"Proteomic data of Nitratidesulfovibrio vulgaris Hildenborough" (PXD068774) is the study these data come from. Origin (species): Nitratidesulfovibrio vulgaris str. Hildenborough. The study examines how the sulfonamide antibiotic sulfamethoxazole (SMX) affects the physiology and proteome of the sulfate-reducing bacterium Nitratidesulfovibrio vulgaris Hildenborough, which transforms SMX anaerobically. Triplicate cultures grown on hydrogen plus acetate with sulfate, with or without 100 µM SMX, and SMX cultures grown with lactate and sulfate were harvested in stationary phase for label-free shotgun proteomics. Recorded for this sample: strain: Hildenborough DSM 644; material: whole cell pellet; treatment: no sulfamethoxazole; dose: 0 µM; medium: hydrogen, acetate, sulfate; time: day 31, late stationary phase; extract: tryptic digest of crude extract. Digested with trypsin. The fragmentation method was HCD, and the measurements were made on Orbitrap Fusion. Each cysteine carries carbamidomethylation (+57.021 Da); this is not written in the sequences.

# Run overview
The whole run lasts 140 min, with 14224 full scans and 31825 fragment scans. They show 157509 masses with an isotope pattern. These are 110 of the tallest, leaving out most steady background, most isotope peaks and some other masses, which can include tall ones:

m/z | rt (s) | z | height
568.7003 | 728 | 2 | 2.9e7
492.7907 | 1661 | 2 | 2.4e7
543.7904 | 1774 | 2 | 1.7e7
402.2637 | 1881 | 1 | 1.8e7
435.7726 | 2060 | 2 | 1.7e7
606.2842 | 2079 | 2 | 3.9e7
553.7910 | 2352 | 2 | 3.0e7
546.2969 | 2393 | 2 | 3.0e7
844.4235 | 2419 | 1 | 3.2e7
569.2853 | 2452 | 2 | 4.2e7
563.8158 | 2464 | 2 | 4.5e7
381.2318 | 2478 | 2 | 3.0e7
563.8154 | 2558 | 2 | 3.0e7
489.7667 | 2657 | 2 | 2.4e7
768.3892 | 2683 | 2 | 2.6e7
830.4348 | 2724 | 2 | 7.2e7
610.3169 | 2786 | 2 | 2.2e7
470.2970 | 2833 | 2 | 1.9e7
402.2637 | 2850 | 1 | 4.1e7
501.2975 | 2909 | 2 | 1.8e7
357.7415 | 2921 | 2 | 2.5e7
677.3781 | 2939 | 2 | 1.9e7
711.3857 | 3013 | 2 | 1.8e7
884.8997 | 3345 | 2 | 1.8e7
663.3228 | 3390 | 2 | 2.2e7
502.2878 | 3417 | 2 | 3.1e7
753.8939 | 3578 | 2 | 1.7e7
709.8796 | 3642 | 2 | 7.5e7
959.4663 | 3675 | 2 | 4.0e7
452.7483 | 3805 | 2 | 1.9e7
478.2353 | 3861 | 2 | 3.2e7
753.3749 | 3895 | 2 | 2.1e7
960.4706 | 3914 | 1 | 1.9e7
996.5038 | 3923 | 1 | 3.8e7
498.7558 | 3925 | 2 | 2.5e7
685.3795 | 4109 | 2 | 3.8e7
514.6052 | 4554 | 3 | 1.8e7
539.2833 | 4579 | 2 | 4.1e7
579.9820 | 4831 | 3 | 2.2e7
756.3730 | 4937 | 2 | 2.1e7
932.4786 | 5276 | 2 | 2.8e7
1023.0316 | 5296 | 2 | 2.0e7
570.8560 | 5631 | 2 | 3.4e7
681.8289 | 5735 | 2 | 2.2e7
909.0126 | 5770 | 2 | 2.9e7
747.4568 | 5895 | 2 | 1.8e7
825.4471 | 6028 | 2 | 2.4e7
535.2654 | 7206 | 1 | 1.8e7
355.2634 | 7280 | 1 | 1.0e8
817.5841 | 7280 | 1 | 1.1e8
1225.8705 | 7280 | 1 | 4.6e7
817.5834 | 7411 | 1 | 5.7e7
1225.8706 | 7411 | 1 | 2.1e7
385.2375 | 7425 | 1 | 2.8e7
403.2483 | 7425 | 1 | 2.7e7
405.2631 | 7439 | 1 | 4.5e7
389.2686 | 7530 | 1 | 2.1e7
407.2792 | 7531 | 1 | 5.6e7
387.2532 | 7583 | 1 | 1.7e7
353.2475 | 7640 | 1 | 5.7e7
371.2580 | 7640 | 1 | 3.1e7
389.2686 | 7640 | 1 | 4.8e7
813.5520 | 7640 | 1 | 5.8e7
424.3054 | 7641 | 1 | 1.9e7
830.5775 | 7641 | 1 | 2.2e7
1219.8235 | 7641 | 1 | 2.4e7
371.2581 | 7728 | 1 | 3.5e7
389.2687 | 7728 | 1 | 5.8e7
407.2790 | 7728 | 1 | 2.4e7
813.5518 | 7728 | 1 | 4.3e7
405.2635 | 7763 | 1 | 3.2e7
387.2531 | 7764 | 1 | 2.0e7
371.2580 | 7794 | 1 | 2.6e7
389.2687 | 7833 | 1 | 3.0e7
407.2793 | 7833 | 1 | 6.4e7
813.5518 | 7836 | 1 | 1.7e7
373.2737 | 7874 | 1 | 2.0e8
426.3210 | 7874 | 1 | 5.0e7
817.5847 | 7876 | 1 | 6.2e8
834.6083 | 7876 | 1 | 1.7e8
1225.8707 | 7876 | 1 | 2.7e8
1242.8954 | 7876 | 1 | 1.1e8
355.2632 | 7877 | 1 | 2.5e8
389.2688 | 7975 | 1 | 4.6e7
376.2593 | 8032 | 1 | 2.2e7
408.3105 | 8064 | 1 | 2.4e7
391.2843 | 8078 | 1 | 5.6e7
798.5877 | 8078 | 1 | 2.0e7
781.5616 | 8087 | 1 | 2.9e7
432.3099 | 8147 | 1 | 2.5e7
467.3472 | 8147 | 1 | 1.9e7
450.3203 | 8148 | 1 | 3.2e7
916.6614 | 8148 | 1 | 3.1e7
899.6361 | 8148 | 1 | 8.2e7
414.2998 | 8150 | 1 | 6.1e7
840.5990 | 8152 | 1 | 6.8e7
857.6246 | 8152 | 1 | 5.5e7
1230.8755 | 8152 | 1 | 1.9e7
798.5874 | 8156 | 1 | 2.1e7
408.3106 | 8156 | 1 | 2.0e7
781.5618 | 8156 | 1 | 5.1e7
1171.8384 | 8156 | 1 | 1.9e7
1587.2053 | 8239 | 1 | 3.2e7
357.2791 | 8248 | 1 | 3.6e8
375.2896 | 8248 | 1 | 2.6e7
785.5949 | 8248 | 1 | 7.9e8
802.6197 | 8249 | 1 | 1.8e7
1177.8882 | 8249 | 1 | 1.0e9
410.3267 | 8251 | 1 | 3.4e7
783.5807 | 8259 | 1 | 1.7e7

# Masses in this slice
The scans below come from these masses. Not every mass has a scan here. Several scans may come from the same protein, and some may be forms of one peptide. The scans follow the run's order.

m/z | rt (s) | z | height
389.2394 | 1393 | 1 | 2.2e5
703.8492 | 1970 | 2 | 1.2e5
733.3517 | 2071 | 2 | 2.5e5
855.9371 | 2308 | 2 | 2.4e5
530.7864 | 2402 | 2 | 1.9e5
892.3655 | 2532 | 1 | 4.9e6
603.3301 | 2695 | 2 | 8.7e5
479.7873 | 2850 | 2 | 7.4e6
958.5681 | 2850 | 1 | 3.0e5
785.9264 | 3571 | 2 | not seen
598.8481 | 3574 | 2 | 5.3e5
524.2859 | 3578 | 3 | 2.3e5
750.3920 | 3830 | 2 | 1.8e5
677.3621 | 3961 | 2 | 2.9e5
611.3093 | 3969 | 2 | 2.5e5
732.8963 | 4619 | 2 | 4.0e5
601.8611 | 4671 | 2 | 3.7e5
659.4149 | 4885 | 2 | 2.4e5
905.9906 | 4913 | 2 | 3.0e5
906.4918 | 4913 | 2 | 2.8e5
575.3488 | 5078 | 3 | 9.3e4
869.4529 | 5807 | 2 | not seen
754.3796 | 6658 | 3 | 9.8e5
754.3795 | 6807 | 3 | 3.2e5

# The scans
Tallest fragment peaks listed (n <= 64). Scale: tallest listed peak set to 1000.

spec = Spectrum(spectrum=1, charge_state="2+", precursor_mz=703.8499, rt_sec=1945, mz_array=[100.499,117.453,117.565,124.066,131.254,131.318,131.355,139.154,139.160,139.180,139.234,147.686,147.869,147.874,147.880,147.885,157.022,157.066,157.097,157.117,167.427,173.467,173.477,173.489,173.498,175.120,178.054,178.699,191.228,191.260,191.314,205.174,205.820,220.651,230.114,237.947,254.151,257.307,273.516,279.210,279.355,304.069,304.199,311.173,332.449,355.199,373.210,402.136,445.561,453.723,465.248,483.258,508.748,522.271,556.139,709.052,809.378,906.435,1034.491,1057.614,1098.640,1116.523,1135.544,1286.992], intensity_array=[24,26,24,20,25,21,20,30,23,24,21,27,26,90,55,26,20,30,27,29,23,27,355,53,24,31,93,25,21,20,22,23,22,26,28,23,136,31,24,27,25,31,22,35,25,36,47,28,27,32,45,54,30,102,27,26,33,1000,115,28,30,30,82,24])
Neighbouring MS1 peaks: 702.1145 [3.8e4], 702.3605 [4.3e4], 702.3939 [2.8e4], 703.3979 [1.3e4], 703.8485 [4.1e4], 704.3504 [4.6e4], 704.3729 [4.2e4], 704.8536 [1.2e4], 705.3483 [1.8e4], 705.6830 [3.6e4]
Peak identities: {"y1": 175.120, "int. TQ": 230.114, "b3-H2O": 254.151, "b4-H2O": 355.199, "b4": 373.210, "y8++": 453.723, "b5-H2O": 483.258, "y9-H2O++": 508.748, "y4": 522.271, "y7": 809.378, "y8": 906.435, "y9": 1034.491, "y10": 1135.544}
Sequence: GTLTQPGTESPYR
Confidence: secure, 99%
From: Glutamine--tRNA ligase (glnS, Q727A5)

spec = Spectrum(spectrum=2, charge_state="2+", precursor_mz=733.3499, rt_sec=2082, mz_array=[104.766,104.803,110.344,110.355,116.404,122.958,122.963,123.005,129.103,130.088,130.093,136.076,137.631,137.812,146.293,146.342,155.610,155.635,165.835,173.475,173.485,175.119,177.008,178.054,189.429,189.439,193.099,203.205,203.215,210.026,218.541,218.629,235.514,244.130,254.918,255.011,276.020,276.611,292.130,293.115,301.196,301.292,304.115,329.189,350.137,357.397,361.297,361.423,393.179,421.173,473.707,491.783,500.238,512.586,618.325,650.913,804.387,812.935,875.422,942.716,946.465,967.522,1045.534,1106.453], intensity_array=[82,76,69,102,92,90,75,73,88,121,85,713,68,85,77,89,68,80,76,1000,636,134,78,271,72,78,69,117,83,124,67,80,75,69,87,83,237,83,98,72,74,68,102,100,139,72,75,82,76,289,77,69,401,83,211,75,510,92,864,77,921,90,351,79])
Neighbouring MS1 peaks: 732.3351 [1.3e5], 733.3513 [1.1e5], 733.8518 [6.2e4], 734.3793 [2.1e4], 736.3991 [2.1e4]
Peak identities: {"imm Y": 136.076, "y1": 175.119, "b3": 292.130, "int. YE": 293.115, "int. GYE": 350.137, "a4": 393.179, "b4": 421.173, "y6": 618.325, "y8": 804.387, "y9": 875.422, "y10": 946.465, "y11": 1045.534}
Sequence: AGYEVAAADTAEAAR
Confidence: secure, 99%
From: Sigma-54 dependent transcriptional regulator/response regulator (DVU_0118, Q72FU5)

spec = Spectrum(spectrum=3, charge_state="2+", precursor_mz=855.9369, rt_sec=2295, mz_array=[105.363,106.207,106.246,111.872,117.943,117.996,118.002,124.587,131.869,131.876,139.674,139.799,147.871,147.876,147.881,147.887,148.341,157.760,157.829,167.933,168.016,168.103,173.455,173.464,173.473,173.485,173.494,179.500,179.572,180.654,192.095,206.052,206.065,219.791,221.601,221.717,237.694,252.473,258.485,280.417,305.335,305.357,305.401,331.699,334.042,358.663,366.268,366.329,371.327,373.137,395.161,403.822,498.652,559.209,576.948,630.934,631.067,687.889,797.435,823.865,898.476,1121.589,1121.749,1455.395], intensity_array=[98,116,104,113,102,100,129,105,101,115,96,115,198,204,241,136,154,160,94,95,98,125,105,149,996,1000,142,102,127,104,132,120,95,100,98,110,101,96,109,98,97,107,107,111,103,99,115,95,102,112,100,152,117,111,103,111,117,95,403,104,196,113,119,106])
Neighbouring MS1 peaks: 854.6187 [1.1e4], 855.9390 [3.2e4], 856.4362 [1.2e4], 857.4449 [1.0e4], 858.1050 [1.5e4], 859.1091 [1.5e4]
Peak identities: {"y8": 797.435, "y9": 898.476}
Sequence: VLEDQEVTPVGGNTPR
Confidence: uncertain, 60%
From: Sigma-54 dependent transcriptional regulator/response regulator (DVU_0118, Q72FU5), if the peptide is right

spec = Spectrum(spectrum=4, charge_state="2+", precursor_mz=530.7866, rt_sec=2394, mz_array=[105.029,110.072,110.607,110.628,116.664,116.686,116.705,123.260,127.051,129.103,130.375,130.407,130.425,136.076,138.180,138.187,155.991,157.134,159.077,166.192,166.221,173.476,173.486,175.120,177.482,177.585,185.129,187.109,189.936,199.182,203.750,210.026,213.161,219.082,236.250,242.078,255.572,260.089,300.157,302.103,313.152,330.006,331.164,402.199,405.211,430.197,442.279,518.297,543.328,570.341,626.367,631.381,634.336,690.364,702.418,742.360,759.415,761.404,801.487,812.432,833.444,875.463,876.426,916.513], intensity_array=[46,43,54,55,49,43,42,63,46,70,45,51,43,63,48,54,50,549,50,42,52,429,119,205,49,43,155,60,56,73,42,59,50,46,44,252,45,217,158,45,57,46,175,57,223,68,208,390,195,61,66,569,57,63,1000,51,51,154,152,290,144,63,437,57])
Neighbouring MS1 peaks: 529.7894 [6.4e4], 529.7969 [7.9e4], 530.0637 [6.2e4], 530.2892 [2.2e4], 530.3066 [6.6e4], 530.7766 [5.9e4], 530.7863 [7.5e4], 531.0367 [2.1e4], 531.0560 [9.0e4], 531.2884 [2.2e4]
Peak identities: {"b2-H2O": 127.051, "y1": 175.120, "b3-H2O": 242.078, "b3": 260.089, "a5": 402.199, "y3": 405.211, "b5": 430.197, "y4": 518.297, "y5": 631.381, "y6": 702.418, "y7": 801.487, "y8": 916.513}
Sequence: GSDVALLTER
Confidence: secure, 99%
From: Sigma-54 dependent transcriptional regulator/response regulator (DVU_0118, Q72FU5)
Further peaks fit a co-eluting peptide: AIDAM(ox)TPIGR [z=2] - b2 185.129, b3 300.157, y4 442.279, y5 543.328, y6 690.364, y7 761.404, y8 876.426

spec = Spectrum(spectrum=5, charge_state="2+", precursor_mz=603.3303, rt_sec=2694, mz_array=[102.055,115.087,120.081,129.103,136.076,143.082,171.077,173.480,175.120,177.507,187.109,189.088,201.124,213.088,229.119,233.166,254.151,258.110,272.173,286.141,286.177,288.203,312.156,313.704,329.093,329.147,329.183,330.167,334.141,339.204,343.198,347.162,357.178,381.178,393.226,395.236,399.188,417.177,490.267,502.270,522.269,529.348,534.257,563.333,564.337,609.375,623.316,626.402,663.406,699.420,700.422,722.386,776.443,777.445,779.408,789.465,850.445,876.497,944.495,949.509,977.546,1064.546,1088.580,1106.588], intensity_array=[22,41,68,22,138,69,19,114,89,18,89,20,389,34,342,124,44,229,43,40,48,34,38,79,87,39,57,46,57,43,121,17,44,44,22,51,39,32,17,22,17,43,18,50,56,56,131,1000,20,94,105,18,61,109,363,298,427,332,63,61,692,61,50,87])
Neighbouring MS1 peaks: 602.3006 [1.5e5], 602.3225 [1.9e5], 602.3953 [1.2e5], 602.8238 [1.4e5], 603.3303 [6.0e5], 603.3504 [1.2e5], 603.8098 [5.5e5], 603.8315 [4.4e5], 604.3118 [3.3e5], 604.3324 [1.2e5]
Peak identities: {"imm E": 102.055, "imm Y": 136.076, "int. TS-H2O": 171.077, "y1": 175.120, "int. TS": 189.088, "a2": 201.124, "b2": 229.119, "y2": 288.203, "b3-H2O": 312.156, "y5++": 313.704, "b3": 330.167, "int. PLQ": 339.204, "y6++": 395.236, "b4-H2O": 399.188, "int. YPLQ": 502.270, "y4": 529.348, "y5-NH3": 609.375, "y5": 626.402, "y6": 789.465, "y7": 876.497, "y8": 977.546, "y9-H2O": 1088.580, "y9": 1106.588}
Sequence: VETSYPLQIR
Confidence: secure, 99%
From: Efflux transporter, RND family, MFP subunit (DVU_2439, Q729B3)
Further peaks fit a co-eluting peptide: AADVAGVTEFAR [z=2] - b2 143.082, b3 258.110, b4 357.178, y3 393.226, y4 522.269, y5 623.316, y6 722.386, y7 779.408, y8 850.445, y9 949.509, y10 1064.546

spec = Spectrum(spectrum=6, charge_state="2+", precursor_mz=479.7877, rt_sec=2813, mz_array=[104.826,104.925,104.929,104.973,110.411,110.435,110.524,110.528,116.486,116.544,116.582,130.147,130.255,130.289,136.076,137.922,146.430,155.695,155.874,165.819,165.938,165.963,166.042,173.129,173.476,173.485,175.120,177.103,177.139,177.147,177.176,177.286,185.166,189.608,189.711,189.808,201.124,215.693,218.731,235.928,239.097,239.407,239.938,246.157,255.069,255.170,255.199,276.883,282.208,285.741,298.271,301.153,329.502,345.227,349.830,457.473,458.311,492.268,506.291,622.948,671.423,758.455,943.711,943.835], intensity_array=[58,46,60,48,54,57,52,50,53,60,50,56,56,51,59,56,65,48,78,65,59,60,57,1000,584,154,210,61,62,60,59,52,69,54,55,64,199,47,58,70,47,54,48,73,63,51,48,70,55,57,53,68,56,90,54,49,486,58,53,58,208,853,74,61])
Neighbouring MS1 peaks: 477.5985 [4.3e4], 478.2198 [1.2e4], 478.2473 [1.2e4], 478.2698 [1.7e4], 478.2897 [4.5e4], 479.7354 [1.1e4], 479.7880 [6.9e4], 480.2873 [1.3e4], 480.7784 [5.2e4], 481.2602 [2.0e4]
Peak identities: {"a2": 173.129, "y1": 175.120, "b2": 201.124, "y2": 246.157, "int. SNV": 301.153, "y3": 345.227, "y4": 458.311, "y6": 671.423, "y7": 758.455}
Sequence: SLSNVLVAR
Confidence: secure, 99%
From: Efflux transporter, RND family, MFP subunit (DVU_2439, Q729B3)

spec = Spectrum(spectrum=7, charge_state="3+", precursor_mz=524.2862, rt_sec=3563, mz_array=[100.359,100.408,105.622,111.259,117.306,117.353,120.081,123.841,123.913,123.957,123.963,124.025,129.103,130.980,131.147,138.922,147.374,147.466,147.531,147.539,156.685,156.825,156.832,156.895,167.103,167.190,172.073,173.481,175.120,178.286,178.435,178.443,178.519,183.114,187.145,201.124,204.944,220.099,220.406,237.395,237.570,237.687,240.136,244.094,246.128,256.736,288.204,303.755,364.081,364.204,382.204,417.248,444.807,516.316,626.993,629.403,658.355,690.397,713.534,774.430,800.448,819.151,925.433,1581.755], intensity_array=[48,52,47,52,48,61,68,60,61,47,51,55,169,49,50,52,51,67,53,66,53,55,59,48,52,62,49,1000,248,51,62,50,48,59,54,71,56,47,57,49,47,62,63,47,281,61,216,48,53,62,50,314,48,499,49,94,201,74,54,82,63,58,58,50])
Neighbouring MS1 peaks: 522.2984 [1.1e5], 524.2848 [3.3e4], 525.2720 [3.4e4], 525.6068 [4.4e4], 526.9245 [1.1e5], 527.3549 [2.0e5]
Peak identities: {"y1": 175.120, "a2": 201.124, "y2": 288.204, "y3": 417.248, "y4": 516.316, "y5": 629.403, "b9-NH3": 925.433}
Sequence: EVVKDEAGNIVELR
Confidence: probable, 90%
From: Glutamine--tRNA ligase (glnS, Q727A5)

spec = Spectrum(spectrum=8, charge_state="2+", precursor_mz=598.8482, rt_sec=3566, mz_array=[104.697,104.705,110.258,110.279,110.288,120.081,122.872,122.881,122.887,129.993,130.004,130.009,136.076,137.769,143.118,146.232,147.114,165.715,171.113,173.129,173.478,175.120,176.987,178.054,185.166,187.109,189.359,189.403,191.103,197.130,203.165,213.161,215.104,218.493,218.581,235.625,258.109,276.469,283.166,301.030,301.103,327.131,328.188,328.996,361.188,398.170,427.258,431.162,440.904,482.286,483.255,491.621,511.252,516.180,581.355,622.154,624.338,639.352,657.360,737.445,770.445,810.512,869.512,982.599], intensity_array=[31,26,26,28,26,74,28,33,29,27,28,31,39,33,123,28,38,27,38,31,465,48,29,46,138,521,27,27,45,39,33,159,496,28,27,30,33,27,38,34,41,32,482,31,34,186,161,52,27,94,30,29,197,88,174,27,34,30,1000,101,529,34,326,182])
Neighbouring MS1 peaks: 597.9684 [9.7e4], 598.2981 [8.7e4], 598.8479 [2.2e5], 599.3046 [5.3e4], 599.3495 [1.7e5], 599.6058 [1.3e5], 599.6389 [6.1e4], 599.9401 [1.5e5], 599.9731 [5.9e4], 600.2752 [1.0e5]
Peak identities: {"y1": 147.114, "int. VL-CO": 185.166, "a2": 187.109, "int. VL": 213.161, "b2": 215.104, "int. PND": 327.131, "b3": 328.188, "int. PNDA": 398.170, "b4": 427.258, "int. PNDAI": 511.252, "y6-H2O": 639.352, "y6": 657.360, "y7": 770.445, "y8": 869.512, "y9": 982.599}
Sequence: DVLVIPNDAIK
Confidence: secure, 99%
From: Efflux transporter, RND family, MFP subunit (DVU_2439, Q729B3)

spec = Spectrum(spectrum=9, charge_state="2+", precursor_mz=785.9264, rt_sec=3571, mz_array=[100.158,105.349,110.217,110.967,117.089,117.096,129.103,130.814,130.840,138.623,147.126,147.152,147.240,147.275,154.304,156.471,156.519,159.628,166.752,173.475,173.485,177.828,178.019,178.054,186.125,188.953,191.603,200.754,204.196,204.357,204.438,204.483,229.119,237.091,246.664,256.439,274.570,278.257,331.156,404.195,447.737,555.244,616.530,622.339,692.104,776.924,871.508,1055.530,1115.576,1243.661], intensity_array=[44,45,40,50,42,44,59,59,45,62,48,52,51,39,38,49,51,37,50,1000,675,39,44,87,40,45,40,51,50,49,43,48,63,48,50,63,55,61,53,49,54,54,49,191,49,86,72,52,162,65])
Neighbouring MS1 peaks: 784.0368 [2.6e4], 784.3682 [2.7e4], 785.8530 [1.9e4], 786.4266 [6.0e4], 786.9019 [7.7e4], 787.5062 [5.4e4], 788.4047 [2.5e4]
Peak identities: {"b2": 229.119, "y11++": 622.339, "precursor-H2O++": 776.924, "y8": 871.508, "b10": 1055.530, "y10": 1115.576, "y11": 1243.661}
Sequence: EVVKDEAGNIVELR
Confidence: probable, 90%
From: Glutamine--tRNA ligase (glnS, Q727A5)

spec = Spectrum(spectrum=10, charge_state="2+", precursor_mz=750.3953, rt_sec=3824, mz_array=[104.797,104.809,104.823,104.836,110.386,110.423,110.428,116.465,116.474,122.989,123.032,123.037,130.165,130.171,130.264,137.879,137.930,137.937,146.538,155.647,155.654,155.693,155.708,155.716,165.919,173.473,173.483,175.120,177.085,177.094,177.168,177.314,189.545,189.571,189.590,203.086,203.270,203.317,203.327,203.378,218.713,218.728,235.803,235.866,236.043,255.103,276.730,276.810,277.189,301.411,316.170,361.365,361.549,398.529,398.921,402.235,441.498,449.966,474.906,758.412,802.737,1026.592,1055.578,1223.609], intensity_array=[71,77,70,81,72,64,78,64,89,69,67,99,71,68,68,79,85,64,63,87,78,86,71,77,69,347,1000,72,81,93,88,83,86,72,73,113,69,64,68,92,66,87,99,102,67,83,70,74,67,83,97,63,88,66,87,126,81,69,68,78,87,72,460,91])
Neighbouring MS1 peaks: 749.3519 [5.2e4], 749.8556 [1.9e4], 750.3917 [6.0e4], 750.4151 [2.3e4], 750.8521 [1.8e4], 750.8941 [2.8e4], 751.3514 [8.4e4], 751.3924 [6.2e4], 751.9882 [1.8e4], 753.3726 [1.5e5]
Peak identities: {"b2": 203.086, "b3": 316.170, "y4": 402.235, "y8": 758.412, "y11": 1055.578}
Sequence: AMLEPSLGGIEPGTK
Confidence: probable, 90%
From: Glutamine--tRNA ligase (glnS, Q727A5)

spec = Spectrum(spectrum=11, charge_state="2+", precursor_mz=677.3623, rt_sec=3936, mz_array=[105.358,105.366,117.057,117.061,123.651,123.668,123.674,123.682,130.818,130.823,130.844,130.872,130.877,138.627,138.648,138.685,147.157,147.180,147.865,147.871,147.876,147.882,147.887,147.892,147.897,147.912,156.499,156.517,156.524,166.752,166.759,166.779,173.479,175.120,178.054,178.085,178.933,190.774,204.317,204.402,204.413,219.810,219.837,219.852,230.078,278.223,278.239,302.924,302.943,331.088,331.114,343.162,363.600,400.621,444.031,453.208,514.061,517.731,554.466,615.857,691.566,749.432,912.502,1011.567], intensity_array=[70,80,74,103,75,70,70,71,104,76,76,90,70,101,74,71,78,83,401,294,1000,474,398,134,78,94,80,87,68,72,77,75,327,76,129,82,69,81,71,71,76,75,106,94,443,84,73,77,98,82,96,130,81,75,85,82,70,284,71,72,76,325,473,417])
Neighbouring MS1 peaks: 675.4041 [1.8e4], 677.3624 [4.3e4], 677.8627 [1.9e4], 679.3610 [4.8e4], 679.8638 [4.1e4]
Peak identities: {"y1": 175.120, "b2": 230.078, "b3": 343.162, "y6": 749.432, "y7": 912.502, "y8": 1011.567}
Sequence: DNIVYYQALVR
Confidence: secure, 99%
From: Efflux transporter, RND family, MFP subunit (DVU_2439, Q729B3)

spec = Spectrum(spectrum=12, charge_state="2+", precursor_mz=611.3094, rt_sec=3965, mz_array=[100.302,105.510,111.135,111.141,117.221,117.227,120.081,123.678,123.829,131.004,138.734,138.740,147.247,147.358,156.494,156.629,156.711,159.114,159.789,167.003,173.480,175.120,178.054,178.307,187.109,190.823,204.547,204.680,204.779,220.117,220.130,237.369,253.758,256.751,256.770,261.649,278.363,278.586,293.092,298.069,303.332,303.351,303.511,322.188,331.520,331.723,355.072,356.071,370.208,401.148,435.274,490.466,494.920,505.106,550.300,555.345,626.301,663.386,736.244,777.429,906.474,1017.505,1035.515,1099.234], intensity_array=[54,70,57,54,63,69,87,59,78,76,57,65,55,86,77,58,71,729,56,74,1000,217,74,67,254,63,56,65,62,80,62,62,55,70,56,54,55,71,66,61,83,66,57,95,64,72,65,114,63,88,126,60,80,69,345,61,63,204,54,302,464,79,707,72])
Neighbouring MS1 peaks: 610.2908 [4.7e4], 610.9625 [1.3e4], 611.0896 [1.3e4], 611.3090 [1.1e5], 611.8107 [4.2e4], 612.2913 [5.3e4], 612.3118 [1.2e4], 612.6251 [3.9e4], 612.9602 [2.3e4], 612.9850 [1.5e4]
Peak identities: {"imm F": 120.081, "a2": 159.114, "y1": 175.120, "b2": 187.109, "y2": 322.188, "y3": 435.274, "y4": 550.300, "y5": 663.386, "y6": 777.429, "y7": 906.474, "y8-H2O": 1017.505, "y8": 1035.515}
Sequence: SVEENLDLFR
Confidence: secure, 99%
From: Glutamine--tRNA ligase (glnS, Q727A5)

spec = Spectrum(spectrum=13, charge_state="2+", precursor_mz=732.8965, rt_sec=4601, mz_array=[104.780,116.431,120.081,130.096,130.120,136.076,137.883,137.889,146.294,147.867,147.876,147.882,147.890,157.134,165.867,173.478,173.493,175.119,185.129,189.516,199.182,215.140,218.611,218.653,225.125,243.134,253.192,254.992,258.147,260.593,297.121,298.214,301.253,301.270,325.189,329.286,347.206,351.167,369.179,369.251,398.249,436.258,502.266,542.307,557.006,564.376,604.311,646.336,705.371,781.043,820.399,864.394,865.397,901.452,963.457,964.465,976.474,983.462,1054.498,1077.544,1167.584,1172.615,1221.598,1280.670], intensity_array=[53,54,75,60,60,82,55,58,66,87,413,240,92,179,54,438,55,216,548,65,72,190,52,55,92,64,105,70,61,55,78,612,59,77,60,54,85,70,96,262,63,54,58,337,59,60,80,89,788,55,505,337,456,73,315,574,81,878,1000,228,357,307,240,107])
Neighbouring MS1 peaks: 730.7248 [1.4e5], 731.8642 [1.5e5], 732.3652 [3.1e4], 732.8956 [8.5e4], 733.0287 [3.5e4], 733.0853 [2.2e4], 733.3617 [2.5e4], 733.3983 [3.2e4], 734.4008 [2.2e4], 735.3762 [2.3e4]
Peak identities: {"imm Y": 136.076, "a2": 157.134, "y1": 175.119, "b2": 185.129, "b3": 298.214, "int. ALLA": 369.251, "y5": 542.307, "y6": 705.371, "y7": 820.399, "y8": 983.462, "y9": 1054.498, "y10": 1167.584, "y11": 1280.670}
Sequence: LALLAYDYPGNVR
Confidence: secure, 99%
From: Sigma-54 dependent transcriptional regulator/response regulator (DVU_0118, Q72FU5)
Further peaks fit a co-eluting peptide: ELGSIVMEAADATR [z=2] - b2 243.134, y3 347.206, y6 604.311, y8 864.394, y9 963.457

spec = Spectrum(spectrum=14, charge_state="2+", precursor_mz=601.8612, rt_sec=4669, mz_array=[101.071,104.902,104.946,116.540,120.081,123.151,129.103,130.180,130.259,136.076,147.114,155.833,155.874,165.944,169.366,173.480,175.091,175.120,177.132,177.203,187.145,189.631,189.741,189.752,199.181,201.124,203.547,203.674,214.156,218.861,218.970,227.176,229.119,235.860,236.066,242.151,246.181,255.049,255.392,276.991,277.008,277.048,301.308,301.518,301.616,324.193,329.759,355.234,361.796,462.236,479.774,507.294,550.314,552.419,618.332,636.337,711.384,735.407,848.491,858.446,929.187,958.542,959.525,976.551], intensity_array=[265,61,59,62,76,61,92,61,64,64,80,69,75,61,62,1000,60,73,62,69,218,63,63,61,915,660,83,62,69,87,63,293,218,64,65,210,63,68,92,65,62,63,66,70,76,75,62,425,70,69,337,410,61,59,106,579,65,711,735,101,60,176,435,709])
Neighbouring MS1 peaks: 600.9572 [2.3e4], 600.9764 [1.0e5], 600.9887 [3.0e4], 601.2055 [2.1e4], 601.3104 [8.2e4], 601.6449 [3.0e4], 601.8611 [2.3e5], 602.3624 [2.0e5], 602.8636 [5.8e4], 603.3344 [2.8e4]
Peak identities: {"imm Q": 101.071, "imm F": 120.081, "y1-H2O": 129.103, "y1": 147.114, "a2": 199.181, "int. VE-CO": 201.124, "int. IQ-CO": 214.156, "b2": 227.176, "int. VE": 229.119, "int. IQ": 242.151, "y2": 246.181, "b3": 355.234, "y9-H2O++": 479.774, "y5": 507.294, "y6-H2O": 618.332, "y6": 636.337, "y7": 735.407, "y8": 848.491, "y9-H2O": 958.542, "y9-NH3": 959.525, "y9": 976.551}
Sequence: LIQLVEGGFVK
Confidence: secure, 99%
From: Glutamine--tRNA ligase (glnS, Q727A5)

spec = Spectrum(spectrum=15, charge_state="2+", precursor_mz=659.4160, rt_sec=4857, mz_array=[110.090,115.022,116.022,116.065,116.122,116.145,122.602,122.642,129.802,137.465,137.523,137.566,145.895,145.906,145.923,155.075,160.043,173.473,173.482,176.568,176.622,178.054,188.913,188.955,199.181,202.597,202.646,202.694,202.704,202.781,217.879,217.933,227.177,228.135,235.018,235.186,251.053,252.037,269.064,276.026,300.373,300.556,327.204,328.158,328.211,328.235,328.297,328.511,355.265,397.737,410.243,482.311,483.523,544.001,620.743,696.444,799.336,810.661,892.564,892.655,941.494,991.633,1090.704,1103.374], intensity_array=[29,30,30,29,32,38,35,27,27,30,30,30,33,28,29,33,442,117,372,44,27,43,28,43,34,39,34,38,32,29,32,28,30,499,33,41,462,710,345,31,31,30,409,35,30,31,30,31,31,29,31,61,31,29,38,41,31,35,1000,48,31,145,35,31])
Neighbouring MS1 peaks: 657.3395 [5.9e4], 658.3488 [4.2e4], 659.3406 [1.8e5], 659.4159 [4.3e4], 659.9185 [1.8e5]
Peak identities: {"b2": 228.135, "b3": 327.204, "int. NVVP": 410.243, "y4": 482.311, "y6": 696.444, "y8": 892.564, "y9": 991.633, "y10": 1090.704}
Sequence: INVVPVTLPPLR
Confidence: probable, 90%
From: Sigma-54 dependent transcriptional regulator/response regulator (DVU_0118, Q72FU5)

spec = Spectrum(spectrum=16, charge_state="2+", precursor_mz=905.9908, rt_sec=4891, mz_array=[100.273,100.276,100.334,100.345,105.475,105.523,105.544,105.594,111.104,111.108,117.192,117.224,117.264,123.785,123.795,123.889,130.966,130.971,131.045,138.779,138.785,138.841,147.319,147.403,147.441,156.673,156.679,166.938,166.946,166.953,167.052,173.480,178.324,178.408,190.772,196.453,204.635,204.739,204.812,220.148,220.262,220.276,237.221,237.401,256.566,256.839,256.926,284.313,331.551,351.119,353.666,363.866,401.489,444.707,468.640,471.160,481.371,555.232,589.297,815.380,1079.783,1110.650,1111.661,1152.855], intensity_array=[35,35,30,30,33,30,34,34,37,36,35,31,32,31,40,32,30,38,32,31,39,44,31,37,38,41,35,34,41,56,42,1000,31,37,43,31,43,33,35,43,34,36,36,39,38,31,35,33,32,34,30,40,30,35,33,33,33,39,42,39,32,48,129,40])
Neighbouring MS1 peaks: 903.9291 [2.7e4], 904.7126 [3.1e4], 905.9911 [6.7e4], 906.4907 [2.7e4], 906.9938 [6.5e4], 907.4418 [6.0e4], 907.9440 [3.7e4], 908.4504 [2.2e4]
Peak identities: {"y7": 589.297, "y12": 1110.650}
Sequence: ALADACVPVLVLGPSGSGK
Confidence: uncertain, 60%
From: Sigma-54 dependent transcriptional regulator/response regulator (DVU_0118, Q72FU5), if the peptide is right

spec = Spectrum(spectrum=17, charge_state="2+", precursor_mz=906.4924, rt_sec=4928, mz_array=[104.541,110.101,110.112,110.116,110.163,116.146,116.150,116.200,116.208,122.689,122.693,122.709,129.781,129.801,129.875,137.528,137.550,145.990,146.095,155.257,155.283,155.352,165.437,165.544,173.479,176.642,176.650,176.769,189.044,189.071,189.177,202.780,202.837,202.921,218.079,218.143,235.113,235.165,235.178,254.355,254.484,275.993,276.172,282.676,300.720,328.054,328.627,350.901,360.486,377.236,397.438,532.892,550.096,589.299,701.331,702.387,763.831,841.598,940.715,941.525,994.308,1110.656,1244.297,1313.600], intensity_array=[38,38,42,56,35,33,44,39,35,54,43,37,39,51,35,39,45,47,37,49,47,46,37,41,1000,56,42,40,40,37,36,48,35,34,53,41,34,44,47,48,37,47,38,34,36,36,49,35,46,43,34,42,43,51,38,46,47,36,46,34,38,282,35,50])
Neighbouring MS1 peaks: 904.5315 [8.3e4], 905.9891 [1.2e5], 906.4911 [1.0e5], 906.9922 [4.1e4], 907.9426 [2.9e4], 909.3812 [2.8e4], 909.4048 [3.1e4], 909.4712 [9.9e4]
Peak identities: {"y7": 589.299, "b7": 701.331, "y8": 702.387, "y12": 1110.656}
Sequence: ALADACVPVLVLGPSGSGK with an M+1 precursor
Confidence: uncertain, 40%
From: Sigma-54 dependent transcriptional regulator/response regulator (DVU_0118, Q72FU5), if the peptide is right

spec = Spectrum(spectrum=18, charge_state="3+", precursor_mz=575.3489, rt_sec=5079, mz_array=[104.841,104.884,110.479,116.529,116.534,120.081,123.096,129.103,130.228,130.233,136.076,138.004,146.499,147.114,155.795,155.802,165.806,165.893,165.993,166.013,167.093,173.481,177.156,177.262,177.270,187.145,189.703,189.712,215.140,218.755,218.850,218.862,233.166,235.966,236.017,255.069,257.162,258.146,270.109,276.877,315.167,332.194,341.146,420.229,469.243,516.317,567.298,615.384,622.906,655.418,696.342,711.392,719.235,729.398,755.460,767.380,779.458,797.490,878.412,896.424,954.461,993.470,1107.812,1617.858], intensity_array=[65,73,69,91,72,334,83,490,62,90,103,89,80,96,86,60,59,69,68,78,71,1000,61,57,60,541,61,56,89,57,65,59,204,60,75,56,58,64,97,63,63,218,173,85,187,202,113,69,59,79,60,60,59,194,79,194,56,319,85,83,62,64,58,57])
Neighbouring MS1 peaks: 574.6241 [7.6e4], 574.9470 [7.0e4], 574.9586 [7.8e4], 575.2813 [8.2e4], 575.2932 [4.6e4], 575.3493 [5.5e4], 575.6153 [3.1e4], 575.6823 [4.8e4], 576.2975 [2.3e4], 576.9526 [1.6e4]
Peak identities: {"y1-H2O": 129.103, "y1": 147.114, "a2": 187.145, "b2": 215.140, "y13++": 655.418, "y15++": 755.460, "y8": 797.490}
Sequence: TLEATGIIKPQVGAVVK
Confidence: favoured, 70%
From: Efflux transporter, RND family, MFP subunit (DVU_2439, Q729B3), if the peptide is right
Further peaks fit a co-eluting peptide: FLKPGDAPEAEFCIK [z=3] - y3 420.229, y4 567.298, y5 696.342, b7 729.398, y6 767.380, y7 896.424, y8 993.470

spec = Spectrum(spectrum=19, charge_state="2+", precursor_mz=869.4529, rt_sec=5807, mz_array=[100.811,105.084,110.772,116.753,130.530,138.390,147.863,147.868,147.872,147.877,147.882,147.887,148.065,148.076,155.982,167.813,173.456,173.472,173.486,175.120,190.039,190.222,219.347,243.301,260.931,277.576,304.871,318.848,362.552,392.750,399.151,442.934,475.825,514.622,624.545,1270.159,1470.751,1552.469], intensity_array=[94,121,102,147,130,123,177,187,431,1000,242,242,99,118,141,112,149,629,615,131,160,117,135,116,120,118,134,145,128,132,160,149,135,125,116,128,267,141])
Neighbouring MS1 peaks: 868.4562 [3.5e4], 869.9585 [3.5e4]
Peak identities: nothing assigned
Sequence: no reliable match

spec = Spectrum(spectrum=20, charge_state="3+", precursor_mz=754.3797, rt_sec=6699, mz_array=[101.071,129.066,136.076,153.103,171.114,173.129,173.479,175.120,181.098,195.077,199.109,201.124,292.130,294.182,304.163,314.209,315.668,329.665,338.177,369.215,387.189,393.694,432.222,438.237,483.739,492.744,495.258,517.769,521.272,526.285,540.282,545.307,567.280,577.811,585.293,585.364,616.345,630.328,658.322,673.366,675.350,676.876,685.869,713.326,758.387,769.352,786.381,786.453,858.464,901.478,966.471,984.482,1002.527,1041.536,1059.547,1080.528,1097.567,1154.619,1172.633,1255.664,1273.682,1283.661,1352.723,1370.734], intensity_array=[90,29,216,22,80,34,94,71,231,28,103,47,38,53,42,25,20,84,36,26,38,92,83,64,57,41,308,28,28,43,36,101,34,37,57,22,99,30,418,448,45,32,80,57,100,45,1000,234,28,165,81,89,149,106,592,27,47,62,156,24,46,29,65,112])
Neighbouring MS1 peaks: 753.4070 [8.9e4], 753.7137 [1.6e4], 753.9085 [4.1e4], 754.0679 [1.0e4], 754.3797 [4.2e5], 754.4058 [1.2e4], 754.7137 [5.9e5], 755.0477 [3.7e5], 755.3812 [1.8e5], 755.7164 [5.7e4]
Peak identities: nothing assigned
Sequence: no peptide assigned

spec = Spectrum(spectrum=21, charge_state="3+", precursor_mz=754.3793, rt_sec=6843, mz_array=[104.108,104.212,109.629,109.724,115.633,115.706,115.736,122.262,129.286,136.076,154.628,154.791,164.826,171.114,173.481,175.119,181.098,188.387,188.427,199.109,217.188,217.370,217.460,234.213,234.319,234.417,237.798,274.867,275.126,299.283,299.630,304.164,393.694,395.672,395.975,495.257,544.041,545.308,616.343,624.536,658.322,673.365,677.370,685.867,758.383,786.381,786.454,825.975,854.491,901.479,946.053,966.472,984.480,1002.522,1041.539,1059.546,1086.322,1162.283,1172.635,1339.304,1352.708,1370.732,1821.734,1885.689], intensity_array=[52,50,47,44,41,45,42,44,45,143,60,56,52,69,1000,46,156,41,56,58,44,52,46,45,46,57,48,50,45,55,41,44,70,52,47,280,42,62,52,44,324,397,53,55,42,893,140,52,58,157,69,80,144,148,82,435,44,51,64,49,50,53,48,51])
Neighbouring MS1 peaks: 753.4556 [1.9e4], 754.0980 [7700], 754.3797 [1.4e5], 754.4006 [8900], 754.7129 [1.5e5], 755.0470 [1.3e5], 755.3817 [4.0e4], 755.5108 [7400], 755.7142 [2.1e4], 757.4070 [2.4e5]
Peak identities: {"imm Y": 136.076, "b2": 171.114, "y1": 175.119, "y7-H2O": 966.472, "y7": 984.480, "y8": 1041.539}
Sequence: IGVAKADSTVDYGLFEFCIR
Confidence: uncertain, 40%
From: Glutamine--tRNA ligase (glnS, Q727A5), if the peptide is right

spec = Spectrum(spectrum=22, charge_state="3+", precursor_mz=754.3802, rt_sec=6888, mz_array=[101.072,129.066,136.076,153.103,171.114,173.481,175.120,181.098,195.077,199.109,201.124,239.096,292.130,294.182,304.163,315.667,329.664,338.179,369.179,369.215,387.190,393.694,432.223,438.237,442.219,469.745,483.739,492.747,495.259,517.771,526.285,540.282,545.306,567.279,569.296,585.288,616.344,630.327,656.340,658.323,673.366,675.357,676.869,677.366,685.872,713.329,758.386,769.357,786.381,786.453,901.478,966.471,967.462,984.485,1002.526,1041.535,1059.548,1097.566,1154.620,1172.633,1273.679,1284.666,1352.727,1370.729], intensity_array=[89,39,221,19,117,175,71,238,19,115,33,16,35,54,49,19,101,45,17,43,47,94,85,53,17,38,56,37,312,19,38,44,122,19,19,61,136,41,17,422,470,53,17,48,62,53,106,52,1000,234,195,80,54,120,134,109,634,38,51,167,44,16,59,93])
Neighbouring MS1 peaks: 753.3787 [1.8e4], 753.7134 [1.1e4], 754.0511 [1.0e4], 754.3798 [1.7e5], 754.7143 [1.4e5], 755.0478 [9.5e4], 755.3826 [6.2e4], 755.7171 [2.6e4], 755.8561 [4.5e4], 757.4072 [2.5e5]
Peak identities: nothing assigned
Sequence: no reliable match

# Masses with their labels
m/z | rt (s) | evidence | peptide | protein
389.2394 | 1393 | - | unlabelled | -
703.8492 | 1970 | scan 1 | GTLTQPGTESPYR | glnS
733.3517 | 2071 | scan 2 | AGYEVAAADTAEAAR | Sigma-54 dependent transcriptional regulator/response regulator (Q72FU5)
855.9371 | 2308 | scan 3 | VLEDQEVTPVGGNTPR (uncertain) | Sigma-54 dependent transcriptional regulator/response regulator (Q72FU5), if the peptide is right
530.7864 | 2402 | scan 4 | GSDVALLTER | Sigma-54 dependent transcriptional regulator/response regulator (Q72FU5)
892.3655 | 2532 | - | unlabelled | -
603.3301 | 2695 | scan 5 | VETSYPLQIR | Efflux transporter, RND family, MFP subunit (Q729B3)
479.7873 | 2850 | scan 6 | SLSNVLVAR | Efflux transporter, RND family, MFP subunit (Q729B3)
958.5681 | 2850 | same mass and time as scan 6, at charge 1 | SLSNVLVAR | Efflux transporter, RND family, MFP subunit (Q729B3)
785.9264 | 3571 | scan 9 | EVVKDEAGNIVELR | glnS
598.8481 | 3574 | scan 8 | DVLVIPNDAIK | Efflux transporter, RND family, MFP subunit (Q729B3)
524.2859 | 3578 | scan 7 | EVVKDEAGNIVELR | glnS
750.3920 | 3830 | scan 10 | AMLEPSLGGIEPGTK | glnS
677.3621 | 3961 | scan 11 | DNIVYYQALVR | Efflux transporter, RND family, MFP subunit (Q729B3)
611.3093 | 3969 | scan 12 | SVEENLDLFR | glnS
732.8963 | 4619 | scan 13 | LALLAYDYPGNVR | Sigma-54 dependent transcriptional regulator/response regulator (Q72FU5)
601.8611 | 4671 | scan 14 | LIQLVEGGFVK | glnS
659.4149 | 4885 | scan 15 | INVVPVTLPPLR | Sigma-54 dependent transcriptional regulator/response regulator (Q72FU5)
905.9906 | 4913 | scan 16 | ALADACVPVLVLGPSGSGK (uncertain) | Sigma-54 dependent transcriptional regulator/response regulator (Q72FU5), if the peptide is right
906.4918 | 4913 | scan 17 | ALADACVPVLVLGPSGSGK with an M+1 precursor (only a guess) | Sigma-54 dependent transcriptional regulator/response regulator (Q72FU5), if the peptide is right
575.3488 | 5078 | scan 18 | TLEATGIIKPQVGAVVK (uncertain) | Efflux transporter, RND family, MFP subunit (Q729B3), if the peptide is right
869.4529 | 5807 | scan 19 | unlabelled | -
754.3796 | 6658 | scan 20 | unlabelled | -
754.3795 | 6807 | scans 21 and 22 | IGVAKADSTVDYGLFEFCIR (only a guess) | glnS, if the peptide is right

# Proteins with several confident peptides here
- Scans 1, 7, 9, 10, 12 and 14: 5 peptides of Glutamine--tRNA ligase (glnS, Q727A5). These scans cover residues 146-158, 161-170, 284-294, 433-446 and 516-530 of its 570 residues. Scan 21 may belong here too.
- Scans 2, 4, 13 and 15: 4 peptides of Sigma-54 dependent transcriptional regulator/response regulator (DVU_0118, Q72FU5). These scans cover residues 26-40, 301-312, 315-324 and 345-357 of its 454 residues. Scans 3, 16 and 17 may belong here too.
- Scans 5, 6, 8 and 11: 4 peptides of Efflux transporter, RND family, MFP subunit (DVU_2439, Q729B3). These scans cover residues 119-128, 174-182, 307-317 and 343-353 of its 411 residues. Scan 18 may belong here too.